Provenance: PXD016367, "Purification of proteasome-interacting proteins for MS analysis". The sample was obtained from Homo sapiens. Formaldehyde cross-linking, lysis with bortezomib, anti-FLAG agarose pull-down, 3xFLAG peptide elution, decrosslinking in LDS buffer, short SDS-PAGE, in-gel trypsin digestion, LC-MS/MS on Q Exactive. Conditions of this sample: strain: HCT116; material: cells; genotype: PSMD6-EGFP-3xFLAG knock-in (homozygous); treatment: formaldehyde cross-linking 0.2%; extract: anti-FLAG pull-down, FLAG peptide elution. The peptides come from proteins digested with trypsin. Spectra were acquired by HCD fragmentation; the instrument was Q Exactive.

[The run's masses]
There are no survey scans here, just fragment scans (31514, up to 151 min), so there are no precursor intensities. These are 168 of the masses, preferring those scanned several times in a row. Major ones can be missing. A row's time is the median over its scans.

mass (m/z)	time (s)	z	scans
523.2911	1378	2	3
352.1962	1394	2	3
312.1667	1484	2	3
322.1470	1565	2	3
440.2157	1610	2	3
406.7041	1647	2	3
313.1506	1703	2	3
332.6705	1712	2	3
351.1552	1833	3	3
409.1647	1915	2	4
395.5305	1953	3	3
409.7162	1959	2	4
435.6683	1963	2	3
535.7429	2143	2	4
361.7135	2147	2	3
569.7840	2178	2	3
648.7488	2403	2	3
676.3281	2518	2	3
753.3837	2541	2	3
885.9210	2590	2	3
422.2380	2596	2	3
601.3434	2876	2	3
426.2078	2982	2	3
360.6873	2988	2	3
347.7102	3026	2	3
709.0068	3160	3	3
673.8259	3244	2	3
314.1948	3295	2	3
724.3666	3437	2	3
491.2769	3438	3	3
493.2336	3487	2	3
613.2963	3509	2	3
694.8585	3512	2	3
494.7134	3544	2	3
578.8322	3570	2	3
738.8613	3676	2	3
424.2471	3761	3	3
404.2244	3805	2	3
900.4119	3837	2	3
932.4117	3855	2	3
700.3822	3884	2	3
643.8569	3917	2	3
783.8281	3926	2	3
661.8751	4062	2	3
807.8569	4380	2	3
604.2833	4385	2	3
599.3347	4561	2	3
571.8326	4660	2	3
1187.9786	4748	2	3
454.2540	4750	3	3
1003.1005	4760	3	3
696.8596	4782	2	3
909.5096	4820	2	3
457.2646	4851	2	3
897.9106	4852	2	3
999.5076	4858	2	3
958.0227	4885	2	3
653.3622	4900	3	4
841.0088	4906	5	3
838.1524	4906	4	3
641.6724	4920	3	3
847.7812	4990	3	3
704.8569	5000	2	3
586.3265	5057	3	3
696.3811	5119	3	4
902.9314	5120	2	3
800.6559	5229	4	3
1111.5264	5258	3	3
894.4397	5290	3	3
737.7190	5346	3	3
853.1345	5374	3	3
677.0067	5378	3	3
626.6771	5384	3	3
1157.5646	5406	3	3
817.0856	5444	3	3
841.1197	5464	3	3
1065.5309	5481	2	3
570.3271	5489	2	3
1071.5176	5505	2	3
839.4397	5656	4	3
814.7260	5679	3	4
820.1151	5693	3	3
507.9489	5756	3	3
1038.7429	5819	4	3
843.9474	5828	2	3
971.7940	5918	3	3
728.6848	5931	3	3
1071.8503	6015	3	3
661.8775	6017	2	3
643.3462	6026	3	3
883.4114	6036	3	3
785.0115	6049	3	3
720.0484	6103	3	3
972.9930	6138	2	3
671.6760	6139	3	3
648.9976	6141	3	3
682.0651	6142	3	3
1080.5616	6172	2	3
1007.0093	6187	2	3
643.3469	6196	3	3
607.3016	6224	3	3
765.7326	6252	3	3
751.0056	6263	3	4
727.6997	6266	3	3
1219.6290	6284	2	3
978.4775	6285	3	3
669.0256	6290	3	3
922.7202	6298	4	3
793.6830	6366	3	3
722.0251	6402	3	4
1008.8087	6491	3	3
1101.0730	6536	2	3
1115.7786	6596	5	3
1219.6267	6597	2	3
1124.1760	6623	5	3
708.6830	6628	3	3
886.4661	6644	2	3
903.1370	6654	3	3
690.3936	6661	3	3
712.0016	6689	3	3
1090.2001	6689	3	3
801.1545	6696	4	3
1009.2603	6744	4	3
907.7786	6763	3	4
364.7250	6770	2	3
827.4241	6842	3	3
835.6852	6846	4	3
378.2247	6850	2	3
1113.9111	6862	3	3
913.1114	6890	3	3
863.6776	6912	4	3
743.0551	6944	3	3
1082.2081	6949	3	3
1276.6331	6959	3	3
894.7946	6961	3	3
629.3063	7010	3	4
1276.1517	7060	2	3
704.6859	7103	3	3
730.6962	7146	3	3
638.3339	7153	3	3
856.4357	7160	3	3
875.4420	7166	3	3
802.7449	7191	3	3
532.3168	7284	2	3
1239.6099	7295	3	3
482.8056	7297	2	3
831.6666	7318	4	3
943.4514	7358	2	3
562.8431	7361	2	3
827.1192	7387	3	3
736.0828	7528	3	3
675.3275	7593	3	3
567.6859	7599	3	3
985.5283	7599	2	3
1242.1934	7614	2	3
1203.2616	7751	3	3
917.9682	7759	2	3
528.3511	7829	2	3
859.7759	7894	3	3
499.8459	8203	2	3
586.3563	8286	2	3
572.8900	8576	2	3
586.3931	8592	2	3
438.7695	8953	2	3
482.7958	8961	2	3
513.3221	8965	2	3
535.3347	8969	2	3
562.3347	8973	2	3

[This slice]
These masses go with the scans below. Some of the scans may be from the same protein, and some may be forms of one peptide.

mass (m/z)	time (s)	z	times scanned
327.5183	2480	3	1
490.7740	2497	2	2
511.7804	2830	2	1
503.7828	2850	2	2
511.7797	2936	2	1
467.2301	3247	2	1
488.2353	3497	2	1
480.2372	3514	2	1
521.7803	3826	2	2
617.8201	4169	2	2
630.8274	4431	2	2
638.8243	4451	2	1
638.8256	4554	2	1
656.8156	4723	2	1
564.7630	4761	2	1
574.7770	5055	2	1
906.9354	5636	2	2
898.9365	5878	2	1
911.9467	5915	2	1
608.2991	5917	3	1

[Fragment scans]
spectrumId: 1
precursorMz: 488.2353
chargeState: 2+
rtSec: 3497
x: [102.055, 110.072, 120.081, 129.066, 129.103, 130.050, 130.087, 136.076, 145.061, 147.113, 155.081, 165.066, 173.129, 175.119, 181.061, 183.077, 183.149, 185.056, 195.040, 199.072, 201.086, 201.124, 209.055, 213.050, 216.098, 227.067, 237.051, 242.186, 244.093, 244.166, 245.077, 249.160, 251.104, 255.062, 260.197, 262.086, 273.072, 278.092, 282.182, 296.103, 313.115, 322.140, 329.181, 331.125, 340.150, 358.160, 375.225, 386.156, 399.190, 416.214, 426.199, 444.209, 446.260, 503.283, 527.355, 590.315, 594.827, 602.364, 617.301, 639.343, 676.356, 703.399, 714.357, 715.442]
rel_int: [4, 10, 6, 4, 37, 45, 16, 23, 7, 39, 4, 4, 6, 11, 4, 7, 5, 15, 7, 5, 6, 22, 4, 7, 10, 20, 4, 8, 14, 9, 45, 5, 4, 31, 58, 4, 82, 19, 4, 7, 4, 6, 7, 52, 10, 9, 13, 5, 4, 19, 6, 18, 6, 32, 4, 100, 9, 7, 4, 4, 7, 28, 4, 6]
Interpretation: (ac)-DDLSGADIK [probable, 85%]
Protein: 26S proteasome regulatory subunit 4 (PSMC1, P62191)
Peak assignments: 129.066 [int(GA)], 129.103 [y1-H2O], 130.050 [a1], 130.087 [y1-NH3], 145.061 [int(SG)], 147.113 [y1], 173.129 [int(LS-CO)], 201.124 [int(LS)], 216.098 [int(SGA)], 242.186 [y2-H2O], 244.093 [int(GAD)], 245.077 [a2], 255.062 [b2-H2O], 260.197 [y2], 273.072 [b2], 329.181 [int(LSGA)], 331.125 [int(SGAD)], 358.160 [a3], 375.225 [y3], 386.156 [b3], 446.260 [y4], 503.283 [y5], 590.315 [y6], 703.399 [y7]

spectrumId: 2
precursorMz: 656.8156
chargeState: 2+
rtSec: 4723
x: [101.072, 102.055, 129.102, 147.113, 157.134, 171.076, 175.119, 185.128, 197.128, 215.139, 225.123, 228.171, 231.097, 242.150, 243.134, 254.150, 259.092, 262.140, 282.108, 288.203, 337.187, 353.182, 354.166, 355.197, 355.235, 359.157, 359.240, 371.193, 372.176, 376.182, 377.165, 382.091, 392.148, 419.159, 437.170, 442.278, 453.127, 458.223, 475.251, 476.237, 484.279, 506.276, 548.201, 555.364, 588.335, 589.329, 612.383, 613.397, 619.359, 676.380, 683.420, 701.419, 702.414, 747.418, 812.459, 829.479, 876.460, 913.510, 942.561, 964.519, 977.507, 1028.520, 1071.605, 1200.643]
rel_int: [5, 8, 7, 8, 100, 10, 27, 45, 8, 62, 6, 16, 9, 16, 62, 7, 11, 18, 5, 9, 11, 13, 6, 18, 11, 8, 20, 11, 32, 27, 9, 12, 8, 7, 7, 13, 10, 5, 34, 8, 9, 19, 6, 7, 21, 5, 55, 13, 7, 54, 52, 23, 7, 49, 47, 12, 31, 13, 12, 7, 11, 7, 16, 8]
Interpretation: AIC(triox)TEAGLM(ox)ALR [probable, 90%]
Protein: 26S proteasome regulatory subunit 4 (PSMC1, P62191)
Peak assignments: 102.055 [immonium E], 157.134 [a2], 175.119 [y1], 185.128 [b2], 242.150 [int(AGL)], 288.203 [y2], 359.157 [int(TEAG)], 359.240 [y3], 371.193 [int(EAGL)], 382.091 [int(C(triox)TE)], 419.159 [b4-H2O], 437.170 [b4], 442.278 [y4-CH4SO], 453.127 [int(C(triox)TEA)], 506.276 [y4], 548.201 [b5-H2O], 555.364 [y5-CH4SO], 612.383 [y6-CH4SO], 619.359 [y5], 676.380 [y6], 683.420 [y7-CH4SO], 747.418 [y7], 812.459 [y8-CH4SO], 876.460 [y8], 913.510 [y9-CH4SO], 977.507 [y9]

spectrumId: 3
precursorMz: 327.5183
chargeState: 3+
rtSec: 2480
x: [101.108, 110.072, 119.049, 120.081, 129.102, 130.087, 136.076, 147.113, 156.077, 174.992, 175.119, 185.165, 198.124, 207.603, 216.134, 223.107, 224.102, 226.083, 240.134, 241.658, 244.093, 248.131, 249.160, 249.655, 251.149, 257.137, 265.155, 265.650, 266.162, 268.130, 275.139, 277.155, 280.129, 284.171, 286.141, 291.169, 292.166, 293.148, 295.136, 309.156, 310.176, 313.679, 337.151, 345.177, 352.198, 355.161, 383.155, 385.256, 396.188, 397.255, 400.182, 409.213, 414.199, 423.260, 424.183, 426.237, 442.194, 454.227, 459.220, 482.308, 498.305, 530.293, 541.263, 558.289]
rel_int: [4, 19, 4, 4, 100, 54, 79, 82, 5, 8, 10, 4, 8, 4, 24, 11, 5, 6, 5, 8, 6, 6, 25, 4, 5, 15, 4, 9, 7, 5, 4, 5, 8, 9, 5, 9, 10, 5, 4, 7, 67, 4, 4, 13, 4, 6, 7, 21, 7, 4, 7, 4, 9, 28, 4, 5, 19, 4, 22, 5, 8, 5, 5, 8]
Interpretation: SKENVLYK [confident, 99%]
Protein: 26S proteasome regulatory subunit 4 (PSMC1, P62191)
Peak assignments: 101.108 [immonium K], 129.102 [y1-H2O], 130.087 [y1-NH3], 136.076 [immonium Y], 147.113 [y1], 198.124 [b2-H2O], 216.134 [b2], 226.083 [int(EN-H2O)], 244.093 [int(EN)], 249.160 [int(LY-CO)], 277.155 [int(LY)], 292.166 [y2-H2O], 293.148 [y2-NH3], 310.176 [y2], 345.177 [b3], 423.260 [y3], 442.194 [b4-NH3], 459.220 [b4], 530.293 [a5], 541.263 [b5-NH3], 558.289 [b5]

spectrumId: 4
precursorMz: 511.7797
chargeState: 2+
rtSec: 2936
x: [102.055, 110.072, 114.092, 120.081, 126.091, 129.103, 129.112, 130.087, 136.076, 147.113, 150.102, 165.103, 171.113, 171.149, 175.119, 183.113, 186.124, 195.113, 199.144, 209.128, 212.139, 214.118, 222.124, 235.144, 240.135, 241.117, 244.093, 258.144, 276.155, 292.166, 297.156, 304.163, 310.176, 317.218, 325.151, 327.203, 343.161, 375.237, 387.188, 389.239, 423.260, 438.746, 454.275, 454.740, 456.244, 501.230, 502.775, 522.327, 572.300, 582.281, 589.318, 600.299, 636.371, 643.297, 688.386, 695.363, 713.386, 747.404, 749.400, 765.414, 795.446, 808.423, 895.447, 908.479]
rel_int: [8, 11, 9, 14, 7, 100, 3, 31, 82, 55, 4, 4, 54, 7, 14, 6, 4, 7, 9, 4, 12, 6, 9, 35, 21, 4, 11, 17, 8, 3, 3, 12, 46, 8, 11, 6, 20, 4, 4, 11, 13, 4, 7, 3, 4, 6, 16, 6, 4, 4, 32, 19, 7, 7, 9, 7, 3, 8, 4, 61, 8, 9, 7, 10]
Compared with scan 3, the neutral mass is about 42.01 Da heavier. Shared peaks include scan 3's y1, y2 and y3. Moved by the same mass: that scan's b2 to 258.144, b3 to 387.188, b4 to 501.230, b5 to 600.299.
Interpretation: (ac)-SKENVLYK [probable, 90%]
Protein: 26S proteasome regulatory subunit 4 (PSMC1, P62191)
Peak assignments: 102.055 [a1], 129.103 [y1-H2O], 130.087 [y1-NH3], 136.076 [immonium Y], 147.113 [y1], 186.124 [int(NV-CO)], 214.118 [int(NV)], 240.135 [b2-H2O], 241.117 [b2-NH3], 244.093 [int(EN)], 258.144 [b2], 292.166 [y2-H2O], 310.176 [y2], 325.151 [int(ENV-H2O)], 327.203 [int(NVL)], 343.161 [int(ENV)], 387.188 [b3], 423.260 [y3], 438.746 [y7-NH3++], 456.244 [int(ENVL)], 501.230 [b4], 502.775 [precursor-H2O++], 522.327 [y4], 572.300 [a5], 600.299 [b5], 636.371 [y5], 713.386 [b6], 747.404 [y6-H2O], 765.414 [y6]

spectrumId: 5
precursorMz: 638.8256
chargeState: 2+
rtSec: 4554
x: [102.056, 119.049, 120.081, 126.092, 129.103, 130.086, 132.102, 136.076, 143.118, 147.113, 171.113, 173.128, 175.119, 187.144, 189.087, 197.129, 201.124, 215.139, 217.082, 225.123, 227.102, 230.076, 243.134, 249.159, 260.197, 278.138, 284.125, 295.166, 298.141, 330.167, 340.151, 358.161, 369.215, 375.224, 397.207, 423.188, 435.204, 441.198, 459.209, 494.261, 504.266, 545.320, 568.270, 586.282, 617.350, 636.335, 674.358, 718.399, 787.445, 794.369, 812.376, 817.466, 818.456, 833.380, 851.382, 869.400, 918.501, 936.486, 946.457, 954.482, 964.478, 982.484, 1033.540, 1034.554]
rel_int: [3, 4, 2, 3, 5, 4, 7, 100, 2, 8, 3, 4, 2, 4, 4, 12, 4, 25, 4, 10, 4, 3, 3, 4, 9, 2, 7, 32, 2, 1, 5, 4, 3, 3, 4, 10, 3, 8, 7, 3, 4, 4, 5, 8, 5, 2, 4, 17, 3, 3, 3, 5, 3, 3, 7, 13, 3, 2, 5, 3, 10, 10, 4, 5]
Interpretation: (ac)-KQEGTPEGLYL [likely, 65%]
Protein: 26S proteasome regulatory subunit 4 (PSMC1, P62191), if the peptide is right
Peak assignments: 102.056 [immonium E], 132.102 [y1], 136.076 [immonium Y], 143.118 [a1], 171.113 [b1], 227.102 [int(PE)], 284.125 [int(PEG)], 295.166 [y2], 397.207 [int(PEGL)], 435.204 [b8++], 568.270 [b5-H2O], 586.282 [b5], 794.369 [b7-H2O], 812.376 [b7], 851.382 [b8-H2O], 869.400 [b8], 964.478 [b9-H2O], 982.484 [b9]

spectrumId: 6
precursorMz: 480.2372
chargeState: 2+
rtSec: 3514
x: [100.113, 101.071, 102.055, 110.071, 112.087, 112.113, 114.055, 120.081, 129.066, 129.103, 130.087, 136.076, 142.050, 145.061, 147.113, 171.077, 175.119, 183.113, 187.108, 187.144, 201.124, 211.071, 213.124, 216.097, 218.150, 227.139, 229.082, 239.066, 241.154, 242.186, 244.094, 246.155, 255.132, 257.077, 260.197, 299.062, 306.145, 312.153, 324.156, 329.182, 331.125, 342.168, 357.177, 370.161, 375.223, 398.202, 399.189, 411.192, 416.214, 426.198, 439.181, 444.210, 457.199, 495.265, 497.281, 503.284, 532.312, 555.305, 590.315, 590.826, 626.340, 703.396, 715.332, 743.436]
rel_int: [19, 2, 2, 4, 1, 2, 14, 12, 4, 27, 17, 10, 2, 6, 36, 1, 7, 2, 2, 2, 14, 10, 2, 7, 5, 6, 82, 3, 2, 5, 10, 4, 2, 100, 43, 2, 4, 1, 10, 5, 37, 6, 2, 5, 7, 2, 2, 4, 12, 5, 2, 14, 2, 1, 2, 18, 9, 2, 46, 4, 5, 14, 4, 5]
Against scan 1, the neutral mass is about 16.00 Da lighter. Recurring here: that scan's y1, y2, y3, y5, y6 and y7. Moved by the same mass: scan 1's b2 to 257.077, b3 to 370.161.
Interpretation: (+26)-DDLSGADIK [probable, 85%]
Protein: 26S proteasome regulatory subunit 4 (PSMC1, P62191)
Peak assignments: 101.071 [int(GA-CO)], 114.055 [a1], 129.066 [int(GA)], 129.103 [y1-H2O], 130.087 [y1-NH3], 142.050 [b1], 145.061 [int(SG)], 147.113 [y1], 183.113 [int(LS-H2O)], 201.124 [int(LS)], 216.097 [int(SGA)], 229.082 [a2], 239.066 [b2-H2O], 242.186 [y2-H2O], 244.094 [int(GAD)], 257.077 [b2], 260.197 [y2], 329.182 [int(LSGA)], 331.125 [int(SGAD)], 342.168 [a3], 357.177 [int(GADI)], 370.161 [b3], 375.223 [y3], 439.181 [b4-H2O], 503.284 [y5], 590.315 [y6], 703.396 [y7]

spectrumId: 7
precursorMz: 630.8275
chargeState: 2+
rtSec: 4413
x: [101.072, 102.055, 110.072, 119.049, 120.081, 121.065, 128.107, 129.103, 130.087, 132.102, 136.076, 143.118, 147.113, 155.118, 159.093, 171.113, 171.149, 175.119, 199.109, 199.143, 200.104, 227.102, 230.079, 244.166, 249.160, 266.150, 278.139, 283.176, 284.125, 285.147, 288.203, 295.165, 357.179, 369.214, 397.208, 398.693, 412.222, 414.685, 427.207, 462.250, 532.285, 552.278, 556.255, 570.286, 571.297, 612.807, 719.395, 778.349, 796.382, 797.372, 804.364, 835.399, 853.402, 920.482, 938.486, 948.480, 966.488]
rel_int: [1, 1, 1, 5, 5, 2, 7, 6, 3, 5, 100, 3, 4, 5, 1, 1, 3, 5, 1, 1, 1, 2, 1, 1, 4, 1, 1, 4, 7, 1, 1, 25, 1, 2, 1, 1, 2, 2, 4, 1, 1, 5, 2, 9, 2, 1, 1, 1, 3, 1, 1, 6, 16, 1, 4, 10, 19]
Interpretation: (+26)-KQEGTPEGLYL [probable, 85%]
Protein: 26S proteasome regulatory subunit 4 (PSMC1, P62191)
Peak assignments: 101.072 [immonium Q], 102.055 [immonium E], 132.102 [y1], 136.076 [immonium Y], 143.118 [int(GL-CO)], 155.118 [b1], 171.113 [int(GL)], 199.109 [int(TP)], 227.102 [int(PE)], 266.150 [b2-NH3], 283.176 [b2], 284.125 [int(PEG)], 295.165 [y2], 397.208 [int(PEGL)], 398.693 [b7++], 412.222 [b3], 427.207 [b8++], 552.278 [b5-H2O], 570.286 [b5], 796.382 [b7], 835.399 [b8-H2O], 853.402 [b8], 948.480 [b9-H2O], 966.488 [b9]

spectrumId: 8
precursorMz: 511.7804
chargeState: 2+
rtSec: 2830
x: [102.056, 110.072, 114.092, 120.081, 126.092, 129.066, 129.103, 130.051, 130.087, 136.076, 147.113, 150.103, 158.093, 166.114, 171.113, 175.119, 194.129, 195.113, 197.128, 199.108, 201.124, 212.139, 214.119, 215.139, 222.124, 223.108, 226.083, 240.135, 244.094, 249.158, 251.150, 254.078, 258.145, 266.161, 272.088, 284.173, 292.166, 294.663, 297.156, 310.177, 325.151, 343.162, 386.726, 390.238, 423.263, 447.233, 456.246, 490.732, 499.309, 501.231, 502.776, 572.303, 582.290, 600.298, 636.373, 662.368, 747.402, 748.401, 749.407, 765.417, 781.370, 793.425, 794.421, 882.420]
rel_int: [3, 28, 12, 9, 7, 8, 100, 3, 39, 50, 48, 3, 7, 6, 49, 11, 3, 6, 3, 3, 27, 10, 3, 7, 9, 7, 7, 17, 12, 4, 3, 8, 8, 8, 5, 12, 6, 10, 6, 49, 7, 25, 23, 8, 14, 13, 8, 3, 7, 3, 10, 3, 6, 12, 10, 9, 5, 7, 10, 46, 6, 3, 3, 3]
Same precursor as scan 4, but 2 min earlier. The peaks in common include scan 4's b2, b4, b5, y1, y2, y3, y5 and y6.
Interpretation: (ac)-SKENVLYK [probable, 90%]
Protein: 26S proteasome regulatory subunit 4 (PSMC1, P62191)
Peak assignments: 102.056 [a1], 129.103 [y1-H2O], 130.051 [b1], 130.087 [y1-NH3], 136.076 [immonium Y], 147.113 [y1], 240.135 [b2-H2O], 258.145 [b2], 292.166 [y2-H2O], 310.177 [y2], 325.151 [int(ENV-H2O)], 343.162 [int(ENV)], 423.263 [y3], 456.246 [int(ENVL)], 501.231 [b4], 502.776 [precursor-H2O++], 572.303 [a5], 582.290 [b5-H2O], 600.298 [b5], 636.373 [y5], 747.402 [y6-H2O], 765.417 [y6]

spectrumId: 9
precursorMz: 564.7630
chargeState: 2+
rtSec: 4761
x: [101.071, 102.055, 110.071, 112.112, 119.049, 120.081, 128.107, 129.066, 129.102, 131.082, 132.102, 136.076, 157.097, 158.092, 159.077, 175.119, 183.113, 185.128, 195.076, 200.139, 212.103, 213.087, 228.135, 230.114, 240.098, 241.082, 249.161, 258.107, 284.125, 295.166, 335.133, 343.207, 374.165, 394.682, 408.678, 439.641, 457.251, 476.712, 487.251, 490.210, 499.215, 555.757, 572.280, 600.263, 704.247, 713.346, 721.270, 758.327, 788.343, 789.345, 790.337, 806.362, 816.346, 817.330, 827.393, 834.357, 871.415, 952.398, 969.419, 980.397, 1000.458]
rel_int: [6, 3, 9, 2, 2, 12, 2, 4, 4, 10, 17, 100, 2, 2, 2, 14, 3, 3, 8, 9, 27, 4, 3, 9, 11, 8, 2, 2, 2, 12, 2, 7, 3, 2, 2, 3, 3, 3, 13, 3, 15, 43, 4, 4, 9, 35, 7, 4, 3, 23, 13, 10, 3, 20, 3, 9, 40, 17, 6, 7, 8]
Relative to scan 7, this peptide measures about 132.13 Da lighter. The peaks in common include scan 7's y1 and y2. Shifted by that mass: scan 7's b8 to 721.270 (b7 here), b9 to 834.357 (b8 here).
Interpretation: QEGTPEGLYL and a sodium ion in place of a proton (+21.982 Da), position not fixed by the fragments [probable, 90%]
Protein: 26S proteasome regulatory subunit 4 (PSMC1, P62191)
Peak assignments: 101.071 [a1], 102.055 [immonium E], 131.082 [int(GT-CO)], 132.102 [y1], 136.076 [immonium Y], 159.077 [int(GT)], 230.114 [a2], 240.098 [b2-H2O], 241.082 [b2-NH3], 258.107 [b2], 295.166 [y2], 555.757 [precursor-H2O++], 704.247 [b7-NH3], 713.346 [y6], 721.270 [b7], 806.362 [a8], 816.346 [b8-H2O], 817.330 [b8-NH3], 834.357 [b8], 871.415 [y8], 980.397 [b9-NH3], 1000.458 [y9]

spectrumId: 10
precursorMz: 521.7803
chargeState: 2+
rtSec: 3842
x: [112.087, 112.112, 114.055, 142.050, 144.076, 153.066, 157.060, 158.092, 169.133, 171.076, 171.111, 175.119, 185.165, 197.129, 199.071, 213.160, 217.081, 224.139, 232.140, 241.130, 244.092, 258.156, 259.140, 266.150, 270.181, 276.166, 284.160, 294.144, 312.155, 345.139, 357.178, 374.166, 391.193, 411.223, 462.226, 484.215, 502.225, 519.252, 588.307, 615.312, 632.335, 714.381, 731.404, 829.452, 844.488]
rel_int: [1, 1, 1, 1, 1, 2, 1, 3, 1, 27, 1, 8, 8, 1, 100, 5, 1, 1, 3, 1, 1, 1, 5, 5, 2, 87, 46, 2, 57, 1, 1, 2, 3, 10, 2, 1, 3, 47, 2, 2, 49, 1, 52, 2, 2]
Interpretation: (pyro)-QSLIEDARK [possible, 55%]
Protein: Tyrosine 3-monooxygenase (TH, P07101), if the peptide is right
Peak assignments: 112.087 [immonium R-NH3], 171.076 [a2], 199.071 [b2], 284.160 [a3], 294.144 [b3-H2O], 312.155 [b3], 714.381 [y6-NH3], 731.404 [y6], 844.488 [y7]

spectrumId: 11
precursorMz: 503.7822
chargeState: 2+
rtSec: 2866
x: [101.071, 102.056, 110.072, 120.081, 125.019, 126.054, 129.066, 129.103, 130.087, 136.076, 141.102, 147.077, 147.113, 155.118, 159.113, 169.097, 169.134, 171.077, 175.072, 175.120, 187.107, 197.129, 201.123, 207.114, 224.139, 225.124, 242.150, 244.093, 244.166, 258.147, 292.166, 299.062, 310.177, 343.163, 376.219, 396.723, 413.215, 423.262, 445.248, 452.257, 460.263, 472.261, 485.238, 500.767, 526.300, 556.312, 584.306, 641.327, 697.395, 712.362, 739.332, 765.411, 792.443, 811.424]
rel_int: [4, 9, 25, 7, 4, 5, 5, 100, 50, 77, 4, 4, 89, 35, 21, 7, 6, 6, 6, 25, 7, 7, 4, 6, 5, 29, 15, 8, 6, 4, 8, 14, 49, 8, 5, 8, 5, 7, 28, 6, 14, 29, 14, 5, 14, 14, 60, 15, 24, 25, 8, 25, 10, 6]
Compared with scan 3, this peptide measures about 26.02 Da heavier. Recurring here: that scan's y1, y2 and y3. Shifted by that mass: that scan's b2 to 242.150, b4 to 485.238, b5 to 584.306.
Interpretation: (+26)-SKENVLYK [probable, 90%]
Protein: 26S proteasome regulatory subunit 4 (PSMC1, P62191)
Peak assignments: 102.056 [immonium E], 129.103 [y1-H2O], 130.087 [y1-NH3], 136.076 [immonium Y], 147.113 [y1], 224.139 [b2-H2O], 225.124 [b2-NH3], 242.150 [b2], 244.093 [int(EN)], 258.147 [int(KE)], 292.166 [y2-H2O], 310.177 [y2], 343.163 [int(ENV)], 423.262 [y3], 485.238 [b4], 556.312 [a5], 584.306 [b5], 697.395 [b6], 765.411 [y6]

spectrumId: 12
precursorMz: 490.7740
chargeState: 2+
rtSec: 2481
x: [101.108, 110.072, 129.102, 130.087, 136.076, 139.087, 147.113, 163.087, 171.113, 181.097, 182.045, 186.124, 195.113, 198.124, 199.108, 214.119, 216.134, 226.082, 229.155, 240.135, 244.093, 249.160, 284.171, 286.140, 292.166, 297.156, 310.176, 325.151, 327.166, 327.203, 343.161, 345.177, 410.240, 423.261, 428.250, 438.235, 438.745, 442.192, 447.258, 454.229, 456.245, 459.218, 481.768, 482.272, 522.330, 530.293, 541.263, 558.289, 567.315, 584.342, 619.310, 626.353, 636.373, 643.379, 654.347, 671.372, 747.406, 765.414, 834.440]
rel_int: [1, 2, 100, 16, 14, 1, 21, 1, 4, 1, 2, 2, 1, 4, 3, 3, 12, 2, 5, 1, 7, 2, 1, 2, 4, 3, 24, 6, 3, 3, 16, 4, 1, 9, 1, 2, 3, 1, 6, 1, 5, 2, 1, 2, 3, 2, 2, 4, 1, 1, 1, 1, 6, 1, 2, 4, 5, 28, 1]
Same neutral mass as scan 3, in a different charge state and at about the same time. The peaks in common include scan 3's b2, b3, b4, b5, y1, y2 and y3.
Interpretation: SKENVLYK [confident, 99%]
Protein: 26S proteasome regulatory subunit 4 (PSMC1, P62191)
Peak assignments: 101.108 [immonium K], 129.102 [y1-H2O], 130.087 [y1-NH3], 136.076 [immonium Y], 147.113 [y1], 186.124 [int(NV-CO)], 198.124 [b2-H2O], 199.108 [b2-NH3], 214.119 [int(NV)], 216.134 [b2], 226.082 [int(EN-H2O)], 244.093 [int(EN)], 292.166 [y2-H2O], 310.176 [y2], 325.151 [int(ENV-H2O)], 327.166 [b3-H2O], 327.203 [int(NVL)], 343.161 [int(ENV)], 345.177 [b3], 423.261 [y3], 438.745 [y7-NH3++], 442.192 [b4-NH3], 447.258 [y7++], 456.245 [int(ENVL)], 459.218 [b4], 481.768 [precursor-H2O++], 522.330 [y4], 530.293 [a5], 541.263 [b5-NH3], 558.289 [b5], 636.373 [y5], 643.379 [a6], 654.347 [b6-NH3], 671.372 [b6], 747.406 [y6-H2O], 765.414 [y6], 834.440 [b7]

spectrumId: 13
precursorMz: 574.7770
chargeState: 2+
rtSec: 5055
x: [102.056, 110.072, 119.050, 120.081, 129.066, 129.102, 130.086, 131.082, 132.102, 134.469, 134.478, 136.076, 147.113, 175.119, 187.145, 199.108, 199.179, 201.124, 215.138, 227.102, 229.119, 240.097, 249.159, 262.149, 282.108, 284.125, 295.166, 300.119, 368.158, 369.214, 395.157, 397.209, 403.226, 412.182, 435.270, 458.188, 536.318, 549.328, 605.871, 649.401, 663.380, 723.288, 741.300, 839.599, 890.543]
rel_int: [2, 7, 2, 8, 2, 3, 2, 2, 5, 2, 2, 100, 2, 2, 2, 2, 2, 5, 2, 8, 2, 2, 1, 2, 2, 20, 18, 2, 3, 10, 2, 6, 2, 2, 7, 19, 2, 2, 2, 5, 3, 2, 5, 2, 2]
Compared with scan 9, the neutral mass is about 20.03 Da heavier. The peaks in common include that scan's y1 and y2. Moved by the same mass: scan 9's b7 to 741.300.
Interpretation: (ac)-QEGTPEGLYL [probable, 85%]
Protein: 26S proteasome regulatory subunit 4 (PSMC1, P62191)
Peak assignments: 102.056 [immonium E], 132.102 [y1], 136.076 [immonium Y], 199.108 [int(TP)], 227.102 [int(PE)], 282.108 [b2-H2O], 284.125 [int(PEG)], 295.166 [y2], 300.119 [b2], 397.209 [int(PEGL)], 458.188 [b4], 723.288 [b7-H2O], 741.300 [b7]

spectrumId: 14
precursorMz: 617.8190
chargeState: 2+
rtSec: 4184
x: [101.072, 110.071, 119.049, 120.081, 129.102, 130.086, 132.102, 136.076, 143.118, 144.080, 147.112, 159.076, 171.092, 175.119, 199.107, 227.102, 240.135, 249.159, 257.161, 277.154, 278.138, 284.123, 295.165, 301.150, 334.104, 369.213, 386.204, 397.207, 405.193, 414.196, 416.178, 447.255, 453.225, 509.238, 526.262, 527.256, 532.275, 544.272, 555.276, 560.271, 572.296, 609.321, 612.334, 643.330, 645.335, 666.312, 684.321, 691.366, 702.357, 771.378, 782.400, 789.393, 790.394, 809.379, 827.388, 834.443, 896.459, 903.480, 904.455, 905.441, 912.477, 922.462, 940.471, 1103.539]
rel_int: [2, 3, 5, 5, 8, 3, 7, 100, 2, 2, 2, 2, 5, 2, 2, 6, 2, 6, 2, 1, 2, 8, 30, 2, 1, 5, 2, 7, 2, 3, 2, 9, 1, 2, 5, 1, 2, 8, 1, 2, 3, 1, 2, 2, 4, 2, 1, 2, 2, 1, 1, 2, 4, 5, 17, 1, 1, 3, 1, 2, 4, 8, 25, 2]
Against scan 7, the neutral mass is about 26.02 Da lighter. Shared peaks include scan 7's y1 and y2. Shifted by that mass, divided by the ion's charge: that scan's b2 to 257.161, b3 to 386.204, b5 to 544.272, b8 to 827.388, b8++ to 414.196.
Interpretation: KQEGTPEGLYL [confident, 99%]
Protein: 26S proteasome regulatory subunit 4 (PSMC1, P62191)
Peak assignments: 101.072 [immonium Q], 132.102 [y1], 136.076 [immonium Y], 159.076 [int(GT)], 199.107 [int(TP)], 227.102 [int(PE)], 240.135 [b2-NH3], 257.161 [b2], 277.154 [y2-H2O], 284.123 [int(PEG)], 295.165 [y2], 386.204 [b3], 397.207 [int(PEGL)], 405.193 [b8-H2O++], 414.196 [b8++], 416.178 [int(QEGT)], 526.262 [b5-H2O], 544.272 [b5], 560.271 [int(PEGLY)], 691.366 [y6], 809.379 [b8-H2O], 827.388 [b8], 912.477 [a9], 922.462 [b9-H2O], 940.471 [b9], 1103.539 [b10]

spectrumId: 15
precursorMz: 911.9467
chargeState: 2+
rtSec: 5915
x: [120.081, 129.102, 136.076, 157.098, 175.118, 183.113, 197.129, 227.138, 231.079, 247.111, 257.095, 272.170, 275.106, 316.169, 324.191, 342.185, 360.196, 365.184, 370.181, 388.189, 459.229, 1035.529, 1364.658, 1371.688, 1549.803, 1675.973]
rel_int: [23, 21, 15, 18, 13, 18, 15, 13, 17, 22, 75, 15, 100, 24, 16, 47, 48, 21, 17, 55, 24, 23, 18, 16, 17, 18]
Interpretation: (ac)-MTLADDVTLDDLIM(ox)AK [possible, 40%]
Protein: 26S proteasome regulatory subunit 4 (PSMC1, P62191), if the peptide is right
Peak assignments: 129.102 [y1-H2O], 247.111 [a2], 257.095 [b2-H2O], 275.106 [b2], 360.196 [a3], 365.184 [y3], 370.181 [b3-H2O], 388.189 [b3], 459.229 [b4], 1035.529 [y9], 1364.658 [y12], 1371.688 [y13-CH4SO]

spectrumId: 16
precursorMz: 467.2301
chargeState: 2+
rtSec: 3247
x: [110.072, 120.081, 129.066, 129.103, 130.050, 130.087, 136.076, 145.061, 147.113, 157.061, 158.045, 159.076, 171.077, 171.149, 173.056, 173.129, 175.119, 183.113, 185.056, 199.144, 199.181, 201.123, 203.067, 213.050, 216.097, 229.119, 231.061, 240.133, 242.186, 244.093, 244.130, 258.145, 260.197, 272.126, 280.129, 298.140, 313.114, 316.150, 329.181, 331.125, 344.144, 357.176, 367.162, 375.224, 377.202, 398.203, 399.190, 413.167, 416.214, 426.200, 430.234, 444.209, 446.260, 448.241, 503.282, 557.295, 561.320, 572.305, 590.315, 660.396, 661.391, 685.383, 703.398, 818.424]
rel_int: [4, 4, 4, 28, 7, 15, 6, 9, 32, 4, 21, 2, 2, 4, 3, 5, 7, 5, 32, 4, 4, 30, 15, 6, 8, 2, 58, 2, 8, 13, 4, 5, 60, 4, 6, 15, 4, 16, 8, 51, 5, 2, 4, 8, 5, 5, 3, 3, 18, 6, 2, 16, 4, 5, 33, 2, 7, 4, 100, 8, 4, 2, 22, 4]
Against scan 6, the neutral mass is about 26.01 Da lighter. Recurring here: that scan's y1, y2, y3, y5, y6 and y7. Shifted by that mass: that scan's b2 to 231.061, b3 to 344.144.
Interpretation: DDLSGADIK [confident, 99%]
Protein: 26S proteasome regulatory subunit 4 (PSMC1, P62191)
Peak assignments: 129.066 [int(GA)], 129.103 [y1-H2O], 130.087 [y1-NH3], 145.061 [int(SG)], 147.113 [y1], 173.129 [int(LS-CO)], 183.113 [int(LS-H2O)], 201.123 [int(LS)], 203.067 [a2], 213.050 [b2-H2O], 216.097 [int(SGA)], 229.119 [int(DL)], 231.061 [b2], 240.133 [int(LSG-H2O)], 242.186 [y2-H2O], 244.093 [int(GAD)], 258.145 [int(LSG)], 260.197 [y2], 316.150 [a3], 329.181 [int(LSGA)], 331.125 [int(SGAD)], 344.144 [b3], 357.176 [int(GADI)], 375.224 [y3], 413.167 [b4-H2O], 446.260 [y4], 503.282 [y5], 572.305 [y6-H2O], 590.315 [y6], 685.383 [y7-H2O], 703.398 [y7], 818.424 [y8]

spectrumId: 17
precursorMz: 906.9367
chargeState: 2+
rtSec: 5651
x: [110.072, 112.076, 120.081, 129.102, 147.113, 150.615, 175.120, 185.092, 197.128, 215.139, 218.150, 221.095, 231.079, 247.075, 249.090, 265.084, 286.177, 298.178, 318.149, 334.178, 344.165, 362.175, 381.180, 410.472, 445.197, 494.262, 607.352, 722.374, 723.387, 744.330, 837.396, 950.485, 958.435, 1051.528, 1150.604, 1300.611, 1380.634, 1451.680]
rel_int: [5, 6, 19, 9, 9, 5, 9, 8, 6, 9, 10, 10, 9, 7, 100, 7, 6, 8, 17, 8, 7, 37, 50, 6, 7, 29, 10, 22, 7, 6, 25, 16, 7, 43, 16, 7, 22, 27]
Interpretation: M(ox)TLADDVTLDDLIM(diox)AK [probable, 90%]
Protein: 26S proteasome regulatory subunit 4 (PSMC1, P62191)
Peak assignments: 129.102 [y1-H2O], 147.113 [y1], 185.092 [b2-CH4SO], 197.128 [int(TL-H2O)], 215.139 [int(TL)], 218.150 [y2], 221.095 [a2], 231.079 [b2-H2O], 249.090 [b2], 286.177 [int(TLA)], 298.178 [b3-CH4SO], 334.178 [a3], 344.165 [b3-H2O], 362.175 [b3], 381.180 [y3], 494.262 [y4], 607.352 [y5], 722.374 [y6], 744.330 [b7-H2O], 837.396 [y7], 950.485 [y8], 1051.528 [y9], 1150.604 [y10], 1380.634 [y12], 1451.680 [y13]

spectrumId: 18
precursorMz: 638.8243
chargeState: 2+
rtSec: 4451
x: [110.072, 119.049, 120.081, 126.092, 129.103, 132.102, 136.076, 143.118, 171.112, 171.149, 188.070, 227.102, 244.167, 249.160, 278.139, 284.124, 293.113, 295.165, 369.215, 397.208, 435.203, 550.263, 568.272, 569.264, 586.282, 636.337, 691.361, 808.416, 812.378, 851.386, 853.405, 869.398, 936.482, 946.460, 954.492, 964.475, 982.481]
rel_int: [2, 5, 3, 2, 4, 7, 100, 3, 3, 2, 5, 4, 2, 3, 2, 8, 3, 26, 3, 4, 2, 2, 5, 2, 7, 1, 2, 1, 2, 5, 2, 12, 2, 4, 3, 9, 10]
Compared with scan 14, the neutral mass is about 42.01 Da heavier. Recurring here: scan 14's y1, y2 and y6. Moved by the same mass, divided by the ion's charge: scan 14's b5 to 586.282, b8 to 869.398, b8++ to 435.203, b9 to 982.481.
Interpretation: (ac)-KQEGTPEGLYL [likely, 80%]
Protein: 26S proteasome regulatory subunit 4 (PSMC1, P62191), if the peptide is right
Peak assignments: 132.102 [y1], 136.076 [immonium Y], 143.118 [a1], 171.112 [b1], 227.102 [int(PE)], 284.124 [int(PEG)], 295.165 [y2], 397.208 [int(PEGL)], 435.203 [b8++], 568.272 [b5-H2O], 586.282 [b5], 691.361 [y6], 812.378 [b7], 851.386 [b8-H2O], 869.398 [b8], 954.492 [a9], 964.475 [b9-H2O], 982.481 [b9]

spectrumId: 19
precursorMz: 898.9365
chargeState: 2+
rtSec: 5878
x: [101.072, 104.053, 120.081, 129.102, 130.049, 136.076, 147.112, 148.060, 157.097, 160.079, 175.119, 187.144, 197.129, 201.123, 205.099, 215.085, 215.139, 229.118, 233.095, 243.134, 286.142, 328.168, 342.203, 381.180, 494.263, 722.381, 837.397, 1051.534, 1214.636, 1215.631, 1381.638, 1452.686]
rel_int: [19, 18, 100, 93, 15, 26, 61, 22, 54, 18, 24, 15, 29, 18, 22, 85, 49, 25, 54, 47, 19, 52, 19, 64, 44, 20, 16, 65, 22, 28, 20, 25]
Interpretation: MTLADDVTLDDLIM(diox)AK [possible, 40%]
Protein: 26S proteasome regulatory subunit 4 (PSMC1, P62191), if the peptide is right
Peak assignments: 104.053 [immonium M], 129.102 [y1-H2O], 147.112 [y1], 187.144 [int(TL-CO)], 197.129 [int(TL-H2O)], 201.123 [y2-NH3], 205.099 [a2], 215.085 [b2-H2O], 215.139 [int(TL)], 229.118 [int(LD)], 233.095 [b2], 328.168 [b3-H2O], 342.203 [int(DLI)], 381.180 [y3], 494.263 [y4], 722.381 [y6], 837.397 [y7], 1051.534 [y9]

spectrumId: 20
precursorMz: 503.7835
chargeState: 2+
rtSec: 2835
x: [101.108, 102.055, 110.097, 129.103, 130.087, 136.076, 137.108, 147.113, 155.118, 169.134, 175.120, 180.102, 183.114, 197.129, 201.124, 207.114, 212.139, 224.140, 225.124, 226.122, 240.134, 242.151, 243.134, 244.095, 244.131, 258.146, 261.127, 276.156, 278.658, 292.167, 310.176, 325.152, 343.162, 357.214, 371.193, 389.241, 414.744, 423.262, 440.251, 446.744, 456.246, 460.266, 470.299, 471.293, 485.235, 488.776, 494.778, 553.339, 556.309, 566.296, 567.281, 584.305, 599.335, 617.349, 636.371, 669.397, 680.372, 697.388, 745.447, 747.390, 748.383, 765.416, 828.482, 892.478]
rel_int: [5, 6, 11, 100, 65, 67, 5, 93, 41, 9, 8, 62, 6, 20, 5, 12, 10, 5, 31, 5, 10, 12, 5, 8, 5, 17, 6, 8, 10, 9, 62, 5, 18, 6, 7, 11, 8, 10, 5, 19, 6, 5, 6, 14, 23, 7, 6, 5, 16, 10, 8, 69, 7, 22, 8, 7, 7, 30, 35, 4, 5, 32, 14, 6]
Same precursor as scan 11. The peaks in common include scan 11's b2, b4, b5, b6, y1, y2, y3 and y6.
Interpretation: (+26)-SKENVLYK [probable, 90%]
Protein: 26S proteasome regulatory subunit 4 (PSMC1, P62191)
Peak assignments: 101.108 [immonium K], 102.055 [immonium E], 129.103 [y1-H2O], 130.087 [y1-NH3], 136.076 [immonium Y], 147.113 [y1], 224.140 [b2-H2O], 225.124 [b2-NH3], 240.134 [int(KE-H2O)], 242.151 [b2], 244.095 [int(EN)], 258.146 [int(KE)], 292.167 [y2-H2O], 310.176 [y2], 325.152 [int(ENV-H2O)], 343.162 [int(ENV)], 371.193 [b3], 423.262 [y3], 456.246 [int(ENVL)], 485.235 [b4], 494.778 [precursor-H2O++], 556.309 [a5], 566.296 [b5-H2O], 567.281 [b5-NH3], 584.305 [b5], 636.371 [y5], 669.397 [a6], 697.388 [b6], 748.383 [y6-NH3], 765.416 [y6]

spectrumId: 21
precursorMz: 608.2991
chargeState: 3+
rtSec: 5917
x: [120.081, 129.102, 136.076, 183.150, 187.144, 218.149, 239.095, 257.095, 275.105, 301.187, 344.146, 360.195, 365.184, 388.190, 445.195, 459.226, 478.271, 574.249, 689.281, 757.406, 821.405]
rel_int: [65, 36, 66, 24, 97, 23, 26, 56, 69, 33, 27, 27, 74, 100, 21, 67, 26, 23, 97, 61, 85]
Interpretation: (ac)-MTLADDVTLDDLIM(ox)AK [probable, 90%]
Protein: 26S proteasome regulatory subunit 4 (PSMC1, P62191)
Peak assignments: 129.102 [y1-H2O], 218.149 [y2], 257.095 [b2-H2O], 275.105 [b2], 301.187 [y3-CH4SO], 344.146 [int(LDD)], 360.195 [a3], 365.184 [y3], 388.190 [b3], 459.226 [b4], 478.271 [y4], 574.249 [b5], 689.281 [b6], 757.406 [y7-CH4SO], 821.405 [y7]

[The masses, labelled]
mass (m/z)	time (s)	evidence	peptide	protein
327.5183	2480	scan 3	SKENVLYK	PSMC1
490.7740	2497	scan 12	SKENVLYK	PSMC1
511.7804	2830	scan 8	(ac)-SKENVLYK	PSMC1
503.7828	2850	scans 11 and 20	(+26)-SKENVLYK	PSMC1
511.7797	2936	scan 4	(ac)-SKENVLYK	PSMC1
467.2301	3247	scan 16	DDLSGADIK	PSMC1
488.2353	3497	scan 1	(ac)-DDLSGADIK	PSMC1
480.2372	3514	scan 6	(+26)-DDLSGADIK	PSMC1
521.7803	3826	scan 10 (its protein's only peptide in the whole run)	(pyro)-QSLIEDARK (uncertain)	TH, if the peptide is right (rests on one peptide)
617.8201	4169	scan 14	KQEGTPEGLYL	PSMC1
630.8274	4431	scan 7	(+26)-KQEGTPEGLYL	PSMC1
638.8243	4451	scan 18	(ac)-KQEGTPEGLYL (uncertain)	PSMC1, if the peptide is right
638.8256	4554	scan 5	(ac)-KQEGTPEGLYL (uncertain)	PSMC1, if the peptide is right
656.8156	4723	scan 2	AIC(triox)TEAGLM(ox)ALR	PSMC1
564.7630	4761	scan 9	QEGTPEGLYL plus a sodium ion in place of a proton (+21.982 Da), site not determined	PSMC1
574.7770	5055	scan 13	(ac)-QEGTPEGLYL	PSMC1
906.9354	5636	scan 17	M(ox)TLADDVTLDDLIM(diox)AK	PSMC1
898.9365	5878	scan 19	MTLADDVTLDDLIM(diox)AK (only a guess)	PSMC1, if the peptide is right
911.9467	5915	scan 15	(ac)-MTLADDVTLDDLIM(ox)AK (only a guess)	PSMC1, if the peptide is right
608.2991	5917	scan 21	(ac)-MTLADDVTLDDLIM(ox)AK	PSMC1

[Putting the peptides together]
- Scans 1, 2, 3, 4, 6, 7, 8, 9, 11, 12, 13, 14, 16, 17, 20 and 21: 6 peptides of 26S proteasome regulatory subunit 4 (PSMC1, P62191). These scans cover residues 372-408 and 422-440 of its 440 residues. Scans 5, 15, 18 and 19 may belong here too.